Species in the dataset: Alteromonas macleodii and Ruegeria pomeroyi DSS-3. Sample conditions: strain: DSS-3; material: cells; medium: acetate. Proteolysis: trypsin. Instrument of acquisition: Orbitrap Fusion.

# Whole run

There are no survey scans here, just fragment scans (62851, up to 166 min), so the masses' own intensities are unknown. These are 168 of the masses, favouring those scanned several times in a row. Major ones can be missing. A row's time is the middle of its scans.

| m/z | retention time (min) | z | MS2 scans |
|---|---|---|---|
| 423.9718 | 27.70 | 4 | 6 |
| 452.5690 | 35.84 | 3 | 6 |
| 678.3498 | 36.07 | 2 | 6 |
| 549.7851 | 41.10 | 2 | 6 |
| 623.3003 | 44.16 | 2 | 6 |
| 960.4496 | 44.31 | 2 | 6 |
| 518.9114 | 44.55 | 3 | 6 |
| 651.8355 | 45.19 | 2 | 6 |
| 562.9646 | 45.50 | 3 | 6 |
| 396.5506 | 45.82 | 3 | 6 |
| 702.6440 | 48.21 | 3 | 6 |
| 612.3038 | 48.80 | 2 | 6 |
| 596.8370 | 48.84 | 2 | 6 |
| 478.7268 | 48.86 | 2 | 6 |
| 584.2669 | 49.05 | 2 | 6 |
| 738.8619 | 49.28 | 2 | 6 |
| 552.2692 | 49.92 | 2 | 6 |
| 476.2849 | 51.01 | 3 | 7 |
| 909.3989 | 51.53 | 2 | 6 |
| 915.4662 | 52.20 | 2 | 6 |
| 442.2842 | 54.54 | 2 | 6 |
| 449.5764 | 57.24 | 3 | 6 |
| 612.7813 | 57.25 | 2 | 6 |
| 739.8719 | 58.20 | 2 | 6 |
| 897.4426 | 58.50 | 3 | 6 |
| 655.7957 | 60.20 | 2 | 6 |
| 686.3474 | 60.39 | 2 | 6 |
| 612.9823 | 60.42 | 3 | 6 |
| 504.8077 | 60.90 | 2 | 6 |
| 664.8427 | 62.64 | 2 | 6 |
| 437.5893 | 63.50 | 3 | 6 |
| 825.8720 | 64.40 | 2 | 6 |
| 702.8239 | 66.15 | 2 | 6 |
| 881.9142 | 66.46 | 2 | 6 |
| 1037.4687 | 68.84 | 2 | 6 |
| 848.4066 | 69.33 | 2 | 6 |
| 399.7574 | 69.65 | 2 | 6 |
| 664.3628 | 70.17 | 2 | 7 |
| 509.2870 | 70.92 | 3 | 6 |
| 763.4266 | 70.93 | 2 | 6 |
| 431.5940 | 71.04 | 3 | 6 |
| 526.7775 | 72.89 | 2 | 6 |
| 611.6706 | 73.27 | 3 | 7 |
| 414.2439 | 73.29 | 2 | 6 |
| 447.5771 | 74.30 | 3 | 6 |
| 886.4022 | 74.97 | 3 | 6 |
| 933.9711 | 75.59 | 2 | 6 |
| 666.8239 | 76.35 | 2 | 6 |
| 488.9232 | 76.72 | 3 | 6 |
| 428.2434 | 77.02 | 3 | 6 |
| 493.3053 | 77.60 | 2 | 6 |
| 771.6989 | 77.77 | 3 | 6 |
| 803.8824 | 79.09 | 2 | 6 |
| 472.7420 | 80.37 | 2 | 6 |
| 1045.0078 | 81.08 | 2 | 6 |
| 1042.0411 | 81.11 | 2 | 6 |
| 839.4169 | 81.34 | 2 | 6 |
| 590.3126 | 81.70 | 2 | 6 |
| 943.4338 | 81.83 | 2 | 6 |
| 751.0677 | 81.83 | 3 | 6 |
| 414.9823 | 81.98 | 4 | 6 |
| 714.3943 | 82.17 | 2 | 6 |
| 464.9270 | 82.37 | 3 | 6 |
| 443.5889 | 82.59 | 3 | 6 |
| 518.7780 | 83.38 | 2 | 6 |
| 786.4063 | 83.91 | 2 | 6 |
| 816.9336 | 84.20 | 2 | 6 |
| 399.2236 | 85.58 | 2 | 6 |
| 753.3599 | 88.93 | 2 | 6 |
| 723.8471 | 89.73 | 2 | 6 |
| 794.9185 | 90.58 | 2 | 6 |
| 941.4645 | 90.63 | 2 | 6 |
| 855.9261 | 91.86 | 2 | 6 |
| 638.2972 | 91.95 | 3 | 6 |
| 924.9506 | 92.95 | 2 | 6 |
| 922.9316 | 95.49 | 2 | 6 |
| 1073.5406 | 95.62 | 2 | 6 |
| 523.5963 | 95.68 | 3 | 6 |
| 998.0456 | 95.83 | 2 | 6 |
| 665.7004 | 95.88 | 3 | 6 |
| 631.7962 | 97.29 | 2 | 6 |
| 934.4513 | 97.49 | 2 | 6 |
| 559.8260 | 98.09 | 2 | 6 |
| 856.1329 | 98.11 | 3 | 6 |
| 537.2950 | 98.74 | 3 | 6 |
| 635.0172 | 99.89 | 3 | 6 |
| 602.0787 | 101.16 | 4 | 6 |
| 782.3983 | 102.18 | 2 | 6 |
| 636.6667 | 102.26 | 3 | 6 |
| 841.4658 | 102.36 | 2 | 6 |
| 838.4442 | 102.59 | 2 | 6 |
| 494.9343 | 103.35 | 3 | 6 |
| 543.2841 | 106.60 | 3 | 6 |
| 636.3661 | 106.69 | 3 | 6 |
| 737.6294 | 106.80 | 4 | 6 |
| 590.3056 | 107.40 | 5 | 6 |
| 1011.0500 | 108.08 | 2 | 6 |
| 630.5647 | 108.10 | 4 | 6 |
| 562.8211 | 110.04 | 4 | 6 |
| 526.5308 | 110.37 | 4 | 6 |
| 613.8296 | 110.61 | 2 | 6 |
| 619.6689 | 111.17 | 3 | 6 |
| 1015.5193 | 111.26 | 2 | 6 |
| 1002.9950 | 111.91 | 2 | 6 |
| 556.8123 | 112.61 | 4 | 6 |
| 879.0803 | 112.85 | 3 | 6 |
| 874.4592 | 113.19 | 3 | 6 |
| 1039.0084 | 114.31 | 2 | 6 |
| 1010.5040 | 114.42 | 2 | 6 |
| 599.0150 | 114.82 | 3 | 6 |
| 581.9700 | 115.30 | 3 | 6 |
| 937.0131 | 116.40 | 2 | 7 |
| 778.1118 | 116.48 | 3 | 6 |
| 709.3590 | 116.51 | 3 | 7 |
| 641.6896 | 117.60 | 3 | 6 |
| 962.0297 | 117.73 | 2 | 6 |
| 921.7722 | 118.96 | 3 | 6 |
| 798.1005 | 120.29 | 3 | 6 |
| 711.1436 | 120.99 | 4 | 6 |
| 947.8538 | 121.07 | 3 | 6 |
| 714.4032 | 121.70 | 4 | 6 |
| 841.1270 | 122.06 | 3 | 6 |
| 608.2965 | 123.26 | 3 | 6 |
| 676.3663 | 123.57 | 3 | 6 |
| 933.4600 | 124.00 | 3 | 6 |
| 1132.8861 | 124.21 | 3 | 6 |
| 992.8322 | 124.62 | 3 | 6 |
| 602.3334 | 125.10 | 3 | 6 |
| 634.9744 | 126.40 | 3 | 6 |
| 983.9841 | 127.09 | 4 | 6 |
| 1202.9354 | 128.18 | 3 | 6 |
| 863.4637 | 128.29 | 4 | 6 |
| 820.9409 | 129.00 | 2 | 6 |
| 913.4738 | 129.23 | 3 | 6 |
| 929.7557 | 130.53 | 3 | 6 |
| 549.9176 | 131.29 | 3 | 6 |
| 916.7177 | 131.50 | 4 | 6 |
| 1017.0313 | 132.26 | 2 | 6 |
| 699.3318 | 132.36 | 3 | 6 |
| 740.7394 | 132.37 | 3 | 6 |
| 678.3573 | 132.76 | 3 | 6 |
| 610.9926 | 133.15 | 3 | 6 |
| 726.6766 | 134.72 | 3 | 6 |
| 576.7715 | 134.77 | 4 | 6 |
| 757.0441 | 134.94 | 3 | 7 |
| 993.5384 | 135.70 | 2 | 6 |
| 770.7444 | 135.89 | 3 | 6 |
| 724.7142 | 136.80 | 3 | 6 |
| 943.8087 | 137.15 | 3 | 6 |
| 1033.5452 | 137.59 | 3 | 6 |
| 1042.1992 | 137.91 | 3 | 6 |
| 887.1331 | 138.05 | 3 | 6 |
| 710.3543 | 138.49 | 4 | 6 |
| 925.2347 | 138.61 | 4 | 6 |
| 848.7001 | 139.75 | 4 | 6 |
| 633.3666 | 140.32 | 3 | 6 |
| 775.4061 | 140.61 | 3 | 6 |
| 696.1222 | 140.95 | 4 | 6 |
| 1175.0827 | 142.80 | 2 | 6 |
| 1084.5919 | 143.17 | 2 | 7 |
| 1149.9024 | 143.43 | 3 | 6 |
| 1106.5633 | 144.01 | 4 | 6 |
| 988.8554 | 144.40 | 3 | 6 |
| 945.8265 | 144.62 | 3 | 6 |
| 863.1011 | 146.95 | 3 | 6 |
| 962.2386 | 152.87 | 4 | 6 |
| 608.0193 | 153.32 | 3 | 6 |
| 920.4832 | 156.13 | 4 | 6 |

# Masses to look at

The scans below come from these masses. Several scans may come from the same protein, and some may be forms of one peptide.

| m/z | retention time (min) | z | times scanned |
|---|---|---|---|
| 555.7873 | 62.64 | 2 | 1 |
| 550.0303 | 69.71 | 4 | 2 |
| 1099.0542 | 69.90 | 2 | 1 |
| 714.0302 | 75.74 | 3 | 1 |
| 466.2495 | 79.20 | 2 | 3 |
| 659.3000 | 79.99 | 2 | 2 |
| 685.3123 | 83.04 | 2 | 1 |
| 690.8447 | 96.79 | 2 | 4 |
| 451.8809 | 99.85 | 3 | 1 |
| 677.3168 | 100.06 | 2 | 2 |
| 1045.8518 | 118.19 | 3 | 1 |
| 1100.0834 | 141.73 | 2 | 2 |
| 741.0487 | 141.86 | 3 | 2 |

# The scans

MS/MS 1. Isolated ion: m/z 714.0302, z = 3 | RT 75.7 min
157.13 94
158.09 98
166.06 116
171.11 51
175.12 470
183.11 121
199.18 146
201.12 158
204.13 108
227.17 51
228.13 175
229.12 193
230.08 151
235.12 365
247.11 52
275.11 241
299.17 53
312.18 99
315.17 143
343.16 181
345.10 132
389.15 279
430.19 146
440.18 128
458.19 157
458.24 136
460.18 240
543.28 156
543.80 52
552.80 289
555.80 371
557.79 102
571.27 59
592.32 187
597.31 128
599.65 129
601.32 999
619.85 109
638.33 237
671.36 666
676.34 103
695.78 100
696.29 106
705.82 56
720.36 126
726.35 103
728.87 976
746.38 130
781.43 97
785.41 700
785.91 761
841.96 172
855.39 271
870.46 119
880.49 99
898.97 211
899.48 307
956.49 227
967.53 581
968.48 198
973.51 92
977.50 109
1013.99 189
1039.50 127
Sequences that fit:
1) LDDGGLIDCKPVNVSRPGER 0.99
Fragment assignments: y1-NH3 = 158.09 | y1 = 175.12 | a2 = 201.12 | internal GGL = 228.13 | b2 = 229.12 | internal DGG = 230.08 | internal DGGL = 343.16 | internal DDGG = 345.10 | a5 = 430.19 | b5-H2O = 440.18 | b5 = 458.19 | y4 = 458.24 | a6 = 543.28 | y10++ = 555.80 | b6 = 571.27 | y5-NH3 = 597.31 | y17+++ = 599.65 | y11++ = 619.85 | y12++ = 671.36 | y19+++ = 676.34 | b14++ = 720.36 | y13++ = 728.87 | y14++ = 785.41 | y14++ 13C = 785.91 | y15++ = 841.96 | y16++ = 870.46 | y17++ = 898.97 | y17++ 13C = 899.48 | y18++ = 956.49 | y19++ = 1013.99

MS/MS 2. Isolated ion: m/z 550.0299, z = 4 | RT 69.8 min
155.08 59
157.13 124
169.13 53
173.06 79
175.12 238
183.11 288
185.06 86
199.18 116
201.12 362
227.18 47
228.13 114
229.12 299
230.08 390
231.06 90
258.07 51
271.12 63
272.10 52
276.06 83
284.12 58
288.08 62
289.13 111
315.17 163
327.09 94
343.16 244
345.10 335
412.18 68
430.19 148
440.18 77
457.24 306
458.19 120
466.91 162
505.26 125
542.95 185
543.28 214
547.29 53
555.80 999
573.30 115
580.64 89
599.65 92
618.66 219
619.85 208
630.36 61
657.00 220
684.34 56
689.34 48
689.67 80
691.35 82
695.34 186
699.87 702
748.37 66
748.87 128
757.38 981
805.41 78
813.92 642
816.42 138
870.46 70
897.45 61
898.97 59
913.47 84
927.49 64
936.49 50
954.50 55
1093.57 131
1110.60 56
Against scan 1, this peptide measures about 57.02 Da heavier. Recurring here: scan 1's b2, b5, y1, y10++ and y11++. Moved by the same mass, divided by the ion's charge: that scan's b14++ to 748.87, y12++ to 699.87, y13++ to 757.38, y14++ to 813.92, y15++ to 870.46.
Sequences that fit:
1) LDDGGLIDC[+57.0215]KPVNVSRPGER 0.99
Fragment assignments: internal PG = 155.08 | internal DG = 173.06 | y1 = 175.12 | internal LI-CO = 199.18 | a2 = 201.12 | internal LI = 227.18 | internal GGL = 228.13 | b2 = 229.12 | internal DGG = 230.08 | internal DD = 231.06 | internal DC[+57.0215] = 276.06 | internal PGE = 284.12 | internal DDG = 288.08 | internal C[+57.0215]K = 289.13 | internal DGGL = 343.16 | internal DDGG = 345.10 | a5 = 430.19 | b5-H2O = 440.18 | b5 = 458.19 | y12+++ = 466.91 | y13+++ = 505.26 | y14+++ = 542.95 | y14+++ 13C = 543.28 | y10-NH3++ = 547.29 | y10++ = 555.80 | y15+++ = 580.64 | y16+++ = 599.65 | y17+++ = 618.66 | y11++ = 619.85 | y18+++ = 657.00 | y6-NH3 = 684.34 | y12-NH3++ = 691.35 | y19+++ = 695.34 | y12++ = 699.87 | y13-H2O++ = 748.37 | b14++ = 748.87 | y13++ = 757.38 | y14-NH3++ = 805.41 | y14++ = 813.92 | y15++ = 870.46 | y8-NH3 = 897.45 | y16++ = 898.97 | y17++ = 927.49 | y10-NH3 = 1093.57 | y10 = 1110.60

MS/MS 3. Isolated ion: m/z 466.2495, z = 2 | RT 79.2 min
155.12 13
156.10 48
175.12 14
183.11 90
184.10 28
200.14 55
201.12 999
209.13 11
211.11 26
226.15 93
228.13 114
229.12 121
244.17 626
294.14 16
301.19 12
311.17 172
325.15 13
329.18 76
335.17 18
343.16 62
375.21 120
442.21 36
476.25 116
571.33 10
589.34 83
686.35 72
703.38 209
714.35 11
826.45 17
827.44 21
Sequences that fit:
1) DLNLTMPK 0.99
Fragment assignments: internal LN-CO = 200.14 | a2 = 201.12 | b2-H2O = 211.11 | y2-H2O = 226.15 | internal LN = 228.13 | b2 = 229.12 | y2 = 244.17 | internal NLT-H2O = 311.17 | b3-H2O = 325.15 | internal NLT = 329.18 | b3 = 343.16 | y3 = 375.21 | y4 = 476.25 | y5-H2O = 571.33 | y5 = 589.34 | y6-NH3 = 686.35 | y6 = 703.38

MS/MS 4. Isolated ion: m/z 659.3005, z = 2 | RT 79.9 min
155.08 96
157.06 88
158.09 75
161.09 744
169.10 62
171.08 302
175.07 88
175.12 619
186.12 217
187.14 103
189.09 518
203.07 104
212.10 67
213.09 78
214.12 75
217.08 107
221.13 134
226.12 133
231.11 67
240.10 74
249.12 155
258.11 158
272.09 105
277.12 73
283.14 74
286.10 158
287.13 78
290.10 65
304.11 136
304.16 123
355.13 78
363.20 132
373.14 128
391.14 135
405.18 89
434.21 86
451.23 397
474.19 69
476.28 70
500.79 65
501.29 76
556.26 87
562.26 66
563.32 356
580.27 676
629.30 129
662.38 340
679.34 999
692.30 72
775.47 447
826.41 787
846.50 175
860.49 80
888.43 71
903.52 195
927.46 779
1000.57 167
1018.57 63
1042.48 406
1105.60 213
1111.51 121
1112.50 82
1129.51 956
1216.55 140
Sequences that fit:
1) TSSDTFVEFER 0.99
Fragment assignments: internal SS-H2O = 157.06 | y1-NH3 = 158.09 | a2 = 161.09 | b2-H2O = 171.08 | internal SS = 175.07 | y1 = 175.12 | b2 = 189.09 | internal SD = 203.07 | internal DT = 217.08 | internal TF-CO = 221.13 | internal TF-H2O = 231.11 | internal TF = 249.12 | b3-H2O = 258.11 | internal SSD-H2O = 272.09 | internal EF = 277.12 | internal SDT-H2O = 286.10 | y2-NH3 = 287.13 | internal SSD = 290.10 | internal SDT = 304.11 | y2 = 304.16 | b4-H2O = 373.14 | b4 = 391.14 | y3-NH3 = 434.21 | y3 = 451.23 | y9-H2O++ = 556.26 | y4-H2O = 562.26 | y4 = 580.27 | y5 = 679.34 | y6 = 826.41 | y7 = 927.46 | y8 = 1042.48 | y9 = 1129.51 | y10 = 1216.55
Probable second peptide in the scan: SGDGPGALVSLSTR (2+, m/z 658.84): y3 = 363.20 | y4 = 476.28 | y6 = 662.38 | y7 = 775.47 | y8 = 846.50 | y9 = 903.52 | y10 = 1000.57

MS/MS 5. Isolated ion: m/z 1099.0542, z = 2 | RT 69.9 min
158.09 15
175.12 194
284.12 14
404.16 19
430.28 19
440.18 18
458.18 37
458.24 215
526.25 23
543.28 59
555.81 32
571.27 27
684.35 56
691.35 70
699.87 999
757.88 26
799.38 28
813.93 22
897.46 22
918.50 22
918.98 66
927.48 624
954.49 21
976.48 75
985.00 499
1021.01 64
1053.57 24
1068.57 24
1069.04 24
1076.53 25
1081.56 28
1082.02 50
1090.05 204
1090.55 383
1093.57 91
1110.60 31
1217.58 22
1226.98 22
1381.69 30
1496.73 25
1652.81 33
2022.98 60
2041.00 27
The same neutral mass as scan 2, at another charge and at about the same time. The peaks in common include scan 2's b5, y1, y10, y10++, y12++, y14++ and y17++.
Sequences that fit:
1) LDDGGLIDC[+57.0215]KPVNVSRPGER 0.99
Fragment assignments: y1-NH3 = 158.09 | y1 = 175.12 | internal PGE = 284.12 | b5-H2O = 440.18 | b5 = 458.18 | y4 = 458.24 | a6 = 543.28 | y10++ = 555.81 | b6 = 571.27 | b7 = 684.35 | y12-NH3++ = 691.35 | y12++ = 699.87 | b8 = 799.38 | y14++ = 813.93 | y8-NH3 = 897.46 | y17-H2O++ = 918.50 | b17++ = 918.98 | y17++ = 927.48 | y18-NH3++ = 976.48 | y18++ = 985.00 | precursor-H2O++ = 1090.05 | precursor-NH3++ = 1090.55 | y10-NH3 = 1093.57 | y10 = 1110.60 | y12-NH3 = 1381.69 | b14 = 1496.73 | b19 = 2022.98

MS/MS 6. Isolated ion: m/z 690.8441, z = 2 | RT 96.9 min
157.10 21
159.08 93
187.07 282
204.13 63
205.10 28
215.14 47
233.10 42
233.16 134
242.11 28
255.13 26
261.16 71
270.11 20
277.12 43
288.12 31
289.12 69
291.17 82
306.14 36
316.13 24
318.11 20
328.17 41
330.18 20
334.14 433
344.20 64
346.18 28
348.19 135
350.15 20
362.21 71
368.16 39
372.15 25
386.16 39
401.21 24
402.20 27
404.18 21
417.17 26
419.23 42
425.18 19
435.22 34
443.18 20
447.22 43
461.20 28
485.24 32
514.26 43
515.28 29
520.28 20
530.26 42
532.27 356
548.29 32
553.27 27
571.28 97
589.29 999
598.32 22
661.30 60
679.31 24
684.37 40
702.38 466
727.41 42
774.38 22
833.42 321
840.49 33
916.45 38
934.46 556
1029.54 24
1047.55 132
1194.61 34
Sequences that fit:
1) GEFLTMLGPSGSGK 0.99
Fragment assignments: a2 = 159.08 | b2 = 187.07 | y2 = 204.13 | internal TM-CO = 205.10 | internal LT = 215.14 | internal TM = 233.10 | internal FL-CO = 233.16 | internal GPS = 242.11 | internal FL = 261.16 | internal EF = 277.12 | y3 = 291.17 | a3 = 306.14 | b3-H2O = 316.13 | internal LTM-H2O = 328.17 | y4-H2O = 330.18 | b3 = 334.14 | internal FLT-H2O = 344.20 | internal LTM = 346.18 | y4 = 348.19 | internal FLT = 362.21 | internal PSGSG = 386.16 | a4 = 419.23 | y5 = 435.22 | b4 = 447.22 | y6-H2O = 514.26 | y11-H2O++ = 515.28 | b5-H2O = 530.26 | y6 = 532.27 | y7-H2O = 571.28 | y7 = 589.29 | b6-H2O = 661.30 | b6 = 679.31 | y8-H2O = 684.37 | y8 = 702.38 | b7-H2O = 774.38 | y9 = 833.42 | y10-H2O = 916.45 | y10 = 934.46 | y11-H2O = 1029.54 | y11 = 1047.55 | y12 = 1194.61

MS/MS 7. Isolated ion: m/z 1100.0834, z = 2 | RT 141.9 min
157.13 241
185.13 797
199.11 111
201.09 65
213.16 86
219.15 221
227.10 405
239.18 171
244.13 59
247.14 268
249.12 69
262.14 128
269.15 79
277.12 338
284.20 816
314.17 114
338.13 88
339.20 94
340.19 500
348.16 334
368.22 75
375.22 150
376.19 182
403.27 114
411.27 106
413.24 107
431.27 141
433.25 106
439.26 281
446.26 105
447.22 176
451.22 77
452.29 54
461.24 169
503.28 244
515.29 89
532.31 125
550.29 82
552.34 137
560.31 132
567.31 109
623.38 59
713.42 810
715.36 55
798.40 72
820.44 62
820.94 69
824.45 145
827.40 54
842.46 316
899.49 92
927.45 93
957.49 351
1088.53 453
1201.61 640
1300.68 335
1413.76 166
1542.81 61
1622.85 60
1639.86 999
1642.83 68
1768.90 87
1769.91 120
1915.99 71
Sequences that fit:
1) ALVFEPELVLMDEPLGALDK 0.99
Fragment assignments: a2 = 157.13 | b2 = 185.13 | internal EP-CO = 199.11 | internal LV = 213.16 | internal VF-CO = 219.15 | internal EP = 227.10 | y2-H2O = 244.13 | internal VF = 247.14 | internal FE-CO = 249.12 | y2 = 262.14 | internal FE = 277.12 | b3 = 284.20 | internal PLGA = 339.20 | internal PEL = 340.19 | y3 = 375.22 | internal VFE = 376.19 | a4 = 403.27 | b4 = 431.27 | internal PELV = 439.26 | y4 = 446.26 | internal PLGAL = 452.29 | y5 = 503.28 | a5 = 532.31 | internal PELVL = 552.34 | b5 = 560.31 | internal PLGALD = 567.31 | y7 = 713.42 | y15++ = 820.44 | y15++ 13C = 820.94 | y8-H2O = 824.45 | y8 = 842.46 | b8 = 899.49 | y9 = 957.49 | y10 = 1088.53 | y11 = 1201.61 | y12 = 1300.68 | y13 = 1413.76 | y14 = 1542.81 | y15-NH3 = 1622.85 | y15 = 1639.86 | y16 = 1768.90 | y16 13C = 1769.91 | y17 = 1915.99

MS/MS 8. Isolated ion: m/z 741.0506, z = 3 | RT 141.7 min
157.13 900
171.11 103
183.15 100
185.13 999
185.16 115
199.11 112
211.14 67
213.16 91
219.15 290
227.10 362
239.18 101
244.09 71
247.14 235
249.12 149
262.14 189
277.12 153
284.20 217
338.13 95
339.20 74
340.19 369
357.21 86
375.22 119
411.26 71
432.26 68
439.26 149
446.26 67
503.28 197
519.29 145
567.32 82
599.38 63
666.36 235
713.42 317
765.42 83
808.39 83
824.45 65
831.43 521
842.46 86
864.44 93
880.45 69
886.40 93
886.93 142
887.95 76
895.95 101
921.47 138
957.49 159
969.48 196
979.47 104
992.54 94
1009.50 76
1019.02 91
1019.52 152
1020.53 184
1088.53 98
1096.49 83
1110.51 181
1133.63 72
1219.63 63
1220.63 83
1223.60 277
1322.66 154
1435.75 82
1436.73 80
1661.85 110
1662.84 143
Against scan 7, this peptide measures about 21.98 Da heavier. Shared peaks include scan 7's y2, y3, y4, y5, y7, y8, y9 and y10. Shifted by that mass, divided by the ion's charge: scan 7's b8 to 921.47, y15 to 1661.85, y15++ to 831.43.
Sequences that fit:
1) ALVFEPELVLMDEPLGALDK, carrying a sodium ion in place of a proton (+21.982 Da) at an undetermined site 0.90
Fragment assignments: a2 = 157.13 | internal LG = 171.11 | internal PL-CO = 183.15 | b2 = 185.13 | internal LV-CO = 185.16 | internal EP-CO = 199.11 | internal PL = 211.14 | internal LV = 213.16 | internal VF-CO = 219.15 | internal EP = 227.10 | internal VF = 247.14 | internal FE-CO = 249.12 | y2 = 262.14 | internal FE = 277.12 | b3 = 284.20 | internal PLGA = 339.20 | internal EPL = 340.19 | y7++ = 357.21 | y3 = 375.22 | y4 = 446.26 | y5 = 503.28 | internal PLGALD = 567.32 | y7 = 713.42 | b7 = 808.39 | y8-H2O = 824.45 | y15++ = 831.43 | y8 = 842.46 | y16-H2O++ = 886.93 | y16++ = 895.95 | b8 = 921.47 | y9 = 957.49 | y17++ = 969.48 | a9 = 992.54 | y18++ = 1019.02 | y18++ 13C = 1019.52 | b9 = 1020.53 | y10 = 1088.53 | b10 = 1133.63 | y15 = 1661.85 | y15 13C = 1662.84

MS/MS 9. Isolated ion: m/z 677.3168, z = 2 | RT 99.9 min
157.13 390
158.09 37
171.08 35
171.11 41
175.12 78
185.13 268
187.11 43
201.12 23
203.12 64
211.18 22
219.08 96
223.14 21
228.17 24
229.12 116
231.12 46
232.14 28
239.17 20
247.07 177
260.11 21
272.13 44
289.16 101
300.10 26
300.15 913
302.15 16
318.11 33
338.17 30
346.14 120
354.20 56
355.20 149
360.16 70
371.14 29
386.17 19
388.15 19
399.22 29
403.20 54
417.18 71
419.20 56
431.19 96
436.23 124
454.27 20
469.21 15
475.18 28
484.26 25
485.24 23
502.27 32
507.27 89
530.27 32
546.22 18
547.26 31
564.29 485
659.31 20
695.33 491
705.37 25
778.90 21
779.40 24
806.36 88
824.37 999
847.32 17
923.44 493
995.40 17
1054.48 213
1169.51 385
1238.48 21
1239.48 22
Sequences that fit:
1) ALDMVEMGAFGGR 0.99
Fragment assignments: a2 = 157.13 | y1-NH3 = 158.09 | y1 = 175.12 | b2 = 185.13 | internal LD-CO = 201.12 | internal MV-CO = 203.12 | internal DM-CO = 219.08 | internal LD = 229.12 | internal MV = 231.12 | y2 = 232.14 | internal DM = 247.07 | internal MGA = 260.11 | y3-NH3 = 272.13 | y3 = 289.16 | internal EMG-H2O = 300.10 | b3 = 300.15 | internal EMG = 318.11 | internal DMV = 346.14 | internal LDM = 360.16 | a4 = 403.20 | internal VEMG = 417.18 | y4-NH3 = 419.20 | b4 = 431.19 | y4 = 436.23 | internal DMVE = 475.18 | a5 = 502.27 | y5 = 507.27 | b5 = 530.27 | y6-NH3 = 547.26 | y6 = 564.29 | b6 = 659.31 | y7 = 695.33 | y8-H2O = 806.36 | y8 = 824.37 | y9 = 923.44 | y10 = 1054.48 | y11 = 1169.51

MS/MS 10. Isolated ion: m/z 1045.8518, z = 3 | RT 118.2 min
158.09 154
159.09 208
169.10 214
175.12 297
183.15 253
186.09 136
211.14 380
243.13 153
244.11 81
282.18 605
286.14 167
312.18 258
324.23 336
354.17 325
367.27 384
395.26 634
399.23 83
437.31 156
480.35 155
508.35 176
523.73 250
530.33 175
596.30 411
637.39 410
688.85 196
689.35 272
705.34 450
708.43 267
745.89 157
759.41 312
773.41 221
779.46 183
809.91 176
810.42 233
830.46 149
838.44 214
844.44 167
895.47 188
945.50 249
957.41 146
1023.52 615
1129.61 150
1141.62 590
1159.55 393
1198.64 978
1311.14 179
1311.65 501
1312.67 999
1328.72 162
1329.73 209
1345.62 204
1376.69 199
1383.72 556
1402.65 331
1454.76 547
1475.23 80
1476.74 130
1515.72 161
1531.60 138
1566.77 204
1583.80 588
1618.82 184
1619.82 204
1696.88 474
Sequences that fit:
1) NAPDQVRLEPGAQIEIGWLPEDC[+57.0215]RALDA via the M+2 peak 0.90
Fragment assignments: a2 = 158.09 | immonium W = 159.09 | b2 = 186.09 | y9++ = 523.73 | b13++ = 688.85 | b13++ 13C = 689.35 | y6 = 705.34 | b15++ = 809.91 | b15++ 13C = 810.42 | b9 = 1023.52 | y10 = 1159.55 | y11 = 1345.62 | b13 = 1376.69 | y12 = 1402.65 | y13 = 1515.72 | b15 = 1618.82 | b15 13C = 1619.82

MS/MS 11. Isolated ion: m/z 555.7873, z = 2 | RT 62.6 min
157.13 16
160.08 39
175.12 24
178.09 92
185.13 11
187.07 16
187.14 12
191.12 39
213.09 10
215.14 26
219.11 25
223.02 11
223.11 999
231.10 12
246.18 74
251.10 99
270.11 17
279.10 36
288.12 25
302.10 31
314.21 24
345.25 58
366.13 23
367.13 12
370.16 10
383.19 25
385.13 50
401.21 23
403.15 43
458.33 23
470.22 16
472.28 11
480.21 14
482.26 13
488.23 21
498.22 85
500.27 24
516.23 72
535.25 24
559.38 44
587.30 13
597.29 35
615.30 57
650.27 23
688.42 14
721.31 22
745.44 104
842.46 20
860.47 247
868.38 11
Sequences that fit:
1) SYDGETLVVK 0.99
Fragment assignments: internal GE = 187.07 | internal TL-CO = 187.14 | internal ET-H2O = 213.09 | internal TL = 215.14 | a2 = 223.11 | internal ET = 231.10 | y2 = 246.18 | b2 = 251.10 | internal GET-H2O = 270.11 | internal YD = 279.10 | internal GET = 288.12 | internal DGE = 302.10 | internal TLV = 314.21 | y3 = 345.25 | b3 = 366.13 | internal GETL = 401.21 | internal DGET = 403.15 | y4 = 458.33 | y5 = 559.38 | y6 = 688.42 | y7 = 745.44 | y8-H2O = 842.46 | y8 = 860.47

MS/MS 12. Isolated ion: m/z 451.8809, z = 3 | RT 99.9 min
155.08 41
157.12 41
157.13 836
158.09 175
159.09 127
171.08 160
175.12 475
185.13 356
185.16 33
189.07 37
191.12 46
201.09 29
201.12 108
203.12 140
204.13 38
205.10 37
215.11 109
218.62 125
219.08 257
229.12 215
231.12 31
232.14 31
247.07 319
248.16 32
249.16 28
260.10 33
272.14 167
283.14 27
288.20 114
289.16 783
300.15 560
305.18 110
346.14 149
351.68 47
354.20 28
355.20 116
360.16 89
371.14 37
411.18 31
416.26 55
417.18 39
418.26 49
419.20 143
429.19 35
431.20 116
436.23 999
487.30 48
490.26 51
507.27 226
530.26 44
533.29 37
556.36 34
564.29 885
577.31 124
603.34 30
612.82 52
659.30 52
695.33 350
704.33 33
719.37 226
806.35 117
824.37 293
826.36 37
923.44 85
The same neutral mass as scan 9, at another charge and at about the same time. Recurring here: scan 9's y2, y3, y4, y5, y6, y7, y8 and y9.
Sequences that fit:
1) ALDMVEMGAFGGR 0.99
Fragment assignments: a2 = 157.13 | y1-NH3 = 158.09 | y1 = 175.12 | b2 = 185.13 | internal MG = 189.07 | internal LD-CO = 201.12 | internal MV-CO = 203.12 | internal FG = 205.10 | y2-NH3 = 215.11 | y4++ = 218.62 | internal DM-CO = 219.08 | internal LD = 229.12 | internal MV = 231.12 | y2 = 232.14 | internal DM = 247.07 | internal MGA = 260.10 | y3-NH3 = 272.14 | y3 = 289.16 | b3 = 300.15 | internal DMV = 346.14 | internal LDM = 360.16 | internal VEMG = 417.18 | y4-NH3 = 419.20 | b4 = 431.20 | y4 = 436.23 | y5 = 507.27 | b5 = 530.26 | y6 = 564.29 | b6 = 659.30 | y7 = 695.33 | y8-H2O = 806.35 | y8 = 824.37 | y9 = 923.44

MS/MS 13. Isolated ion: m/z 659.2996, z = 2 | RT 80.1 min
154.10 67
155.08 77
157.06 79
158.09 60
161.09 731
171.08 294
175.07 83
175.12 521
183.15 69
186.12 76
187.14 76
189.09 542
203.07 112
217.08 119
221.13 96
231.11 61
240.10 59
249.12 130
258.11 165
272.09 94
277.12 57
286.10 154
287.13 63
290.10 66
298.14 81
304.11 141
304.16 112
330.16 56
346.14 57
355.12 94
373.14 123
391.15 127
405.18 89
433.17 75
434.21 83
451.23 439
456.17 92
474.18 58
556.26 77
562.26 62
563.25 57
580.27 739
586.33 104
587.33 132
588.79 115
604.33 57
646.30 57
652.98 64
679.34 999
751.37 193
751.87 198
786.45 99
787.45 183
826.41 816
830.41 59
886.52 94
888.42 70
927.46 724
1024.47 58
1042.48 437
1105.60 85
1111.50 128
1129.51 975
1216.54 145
The same precursor as scan 4 and at about the same time. The peaks in common include that scan's y3, y4, y5, y6, y7, y8, y9 and y10.
Sequences that fit:
1) TSSDTFVEFER 0.99
Fragment assignments: internal SS-H2O = 157.06 | y1-NH3 = 158.09 | a2 = 161.09 | b2-H2O = 171.08 | internal SS = 175.07 | y1 = 175.12 | b2 = 189.09 | internal SD = 203.07 | internal DT = 217.08 | internal TF-CO = 221.13 | internal TF-H2O = 231.11 | internal TF = 249.12 | b3-H2O = 258.11 | internal SSD-H2O = 272.09 | internal EF = 277.12 | internal SDT-H2O = 286.10 | y2-NH3 = 287.13 | internal SSD = 290.10 | internal SDT = 304.11 | y2 = 304.16 | b4-H2O = 373.14 | b4 = 391.15 | y3-NH3 = 434.21 | y3 = 451.23 | b5-H2O = 474.18 | y9-H2O++ = 556.26 | y4-H2O = 562.26 | y4-NH3 = 563.25 | y4 = 580.27 | y5 = 679.34 | y6 = 826.41 | y7 = 927.46 | y8-H2O = 1024.47 | y8 = 1042.48 | y9-H2O = 1111.50 | y9 = 1129.51 | y10 = 1216.54

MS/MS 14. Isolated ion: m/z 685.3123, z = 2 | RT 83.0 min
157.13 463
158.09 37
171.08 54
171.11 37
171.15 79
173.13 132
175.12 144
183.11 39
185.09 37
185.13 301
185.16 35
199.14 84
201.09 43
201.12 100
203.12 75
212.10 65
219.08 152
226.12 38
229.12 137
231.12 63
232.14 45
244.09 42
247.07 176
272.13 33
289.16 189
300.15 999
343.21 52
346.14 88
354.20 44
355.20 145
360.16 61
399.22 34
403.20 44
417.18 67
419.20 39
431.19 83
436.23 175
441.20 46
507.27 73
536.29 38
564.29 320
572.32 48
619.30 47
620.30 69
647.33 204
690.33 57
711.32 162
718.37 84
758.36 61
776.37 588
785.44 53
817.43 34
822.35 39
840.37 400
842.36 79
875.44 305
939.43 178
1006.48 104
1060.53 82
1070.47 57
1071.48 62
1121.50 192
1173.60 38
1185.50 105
Relative to scan 12, this peptide measures about 15.99 Da heavier. Recurring here: that scan's b3, b4, y1, y2, y3, y4, y5 and y6. Moved by the same mass: scan 12's y7 to 711.32, y8 to 840.37, y9 to 939.43.
Sequences that fit:
1) ALDMVEM[+15.9949]GAFGGR 0.99
Fragment assignments: a2 = 157.13 | y1-NH3 = 158.09 | y1 = 175.12 | b2 = 185.13 | internal LD-CO = 201.12 | internal MV-CO = 203.12 | internal DM-CO = 219.08 | internal LD = 229.12 | internal MV = 231.12 | y2 = 232.14 | internal DM = 247.07 | y3-NH3 = 272.13 | y3 = 289.16 | b3 = 300.15 | internal DMV = 346.14 | internal LDM = 360.16 | a4 = 403.20 | y4-NH3 = 419.20 | b4 = 431.19 | y4 = 436.23 | y5 = 507.27 | y6 = 564.29 | y7-CH4SO = 647.33 | y7 = 711.32 | y8-CH4SO = 776.37 | y8-H2O = 822.35 | y8 = 840.37 | y9-CH4SO = 875.44 | y9 = 939.43 | y10-CH4SO = 1006.48 | y10 = 1070.47 | y10 13C = 1071.48 | y11-CH4SO = 1121.50 | y11 = 1185.50

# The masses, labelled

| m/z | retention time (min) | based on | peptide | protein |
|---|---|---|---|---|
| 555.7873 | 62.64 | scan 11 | SYDGETLVVK | potA |
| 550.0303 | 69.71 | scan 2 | LDDGGLIDC[+57.0215]KPVNVSRPGER | potA |
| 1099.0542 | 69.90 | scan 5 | LDDGGLIDC[+57.0215]KPVNVSRPGER | potA |
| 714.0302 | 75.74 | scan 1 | LDDGGLIDCKPVNVSRPGER | potA |
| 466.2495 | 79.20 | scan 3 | DLNLTMPK | potA |
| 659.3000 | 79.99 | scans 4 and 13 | TSSDTFVEFER | potA |
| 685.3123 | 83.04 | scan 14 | ALDMVEM[+15.9949]GAFGGR | potA |
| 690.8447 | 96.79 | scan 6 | GEFLTMLGPSGSGK | potA |
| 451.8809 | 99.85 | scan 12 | ALDMVEMGAFGGR | potA |
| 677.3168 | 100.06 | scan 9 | ALDMVEMGAFGGR | potA |
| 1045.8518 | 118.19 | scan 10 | NAPDQVRLEPGAQIEIGWLPEDC[+57.0215]RALDA via the M+2 peak | potA |
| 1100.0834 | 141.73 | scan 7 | ALVFEPELVLMDEPLGALDK | potA |
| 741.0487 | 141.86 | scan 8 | ALVFEPELVLMDEPLGALDK plus a sodium ion in place of a proton (+21.982 Da), site not determined | potA |

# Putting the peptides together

- Scans 1, 2, 3, 4, 5, 6, 7, 8, 9, 10, 11, 12, 13 and 14: 8 peptides of Spermidine/putrescine import ATP-binding protein PotA (potA, Q5LMU0). These scans cover residues 11-21, 25-56, 131-143, 161-180, 270-289 and 345-372 of its 372 residues.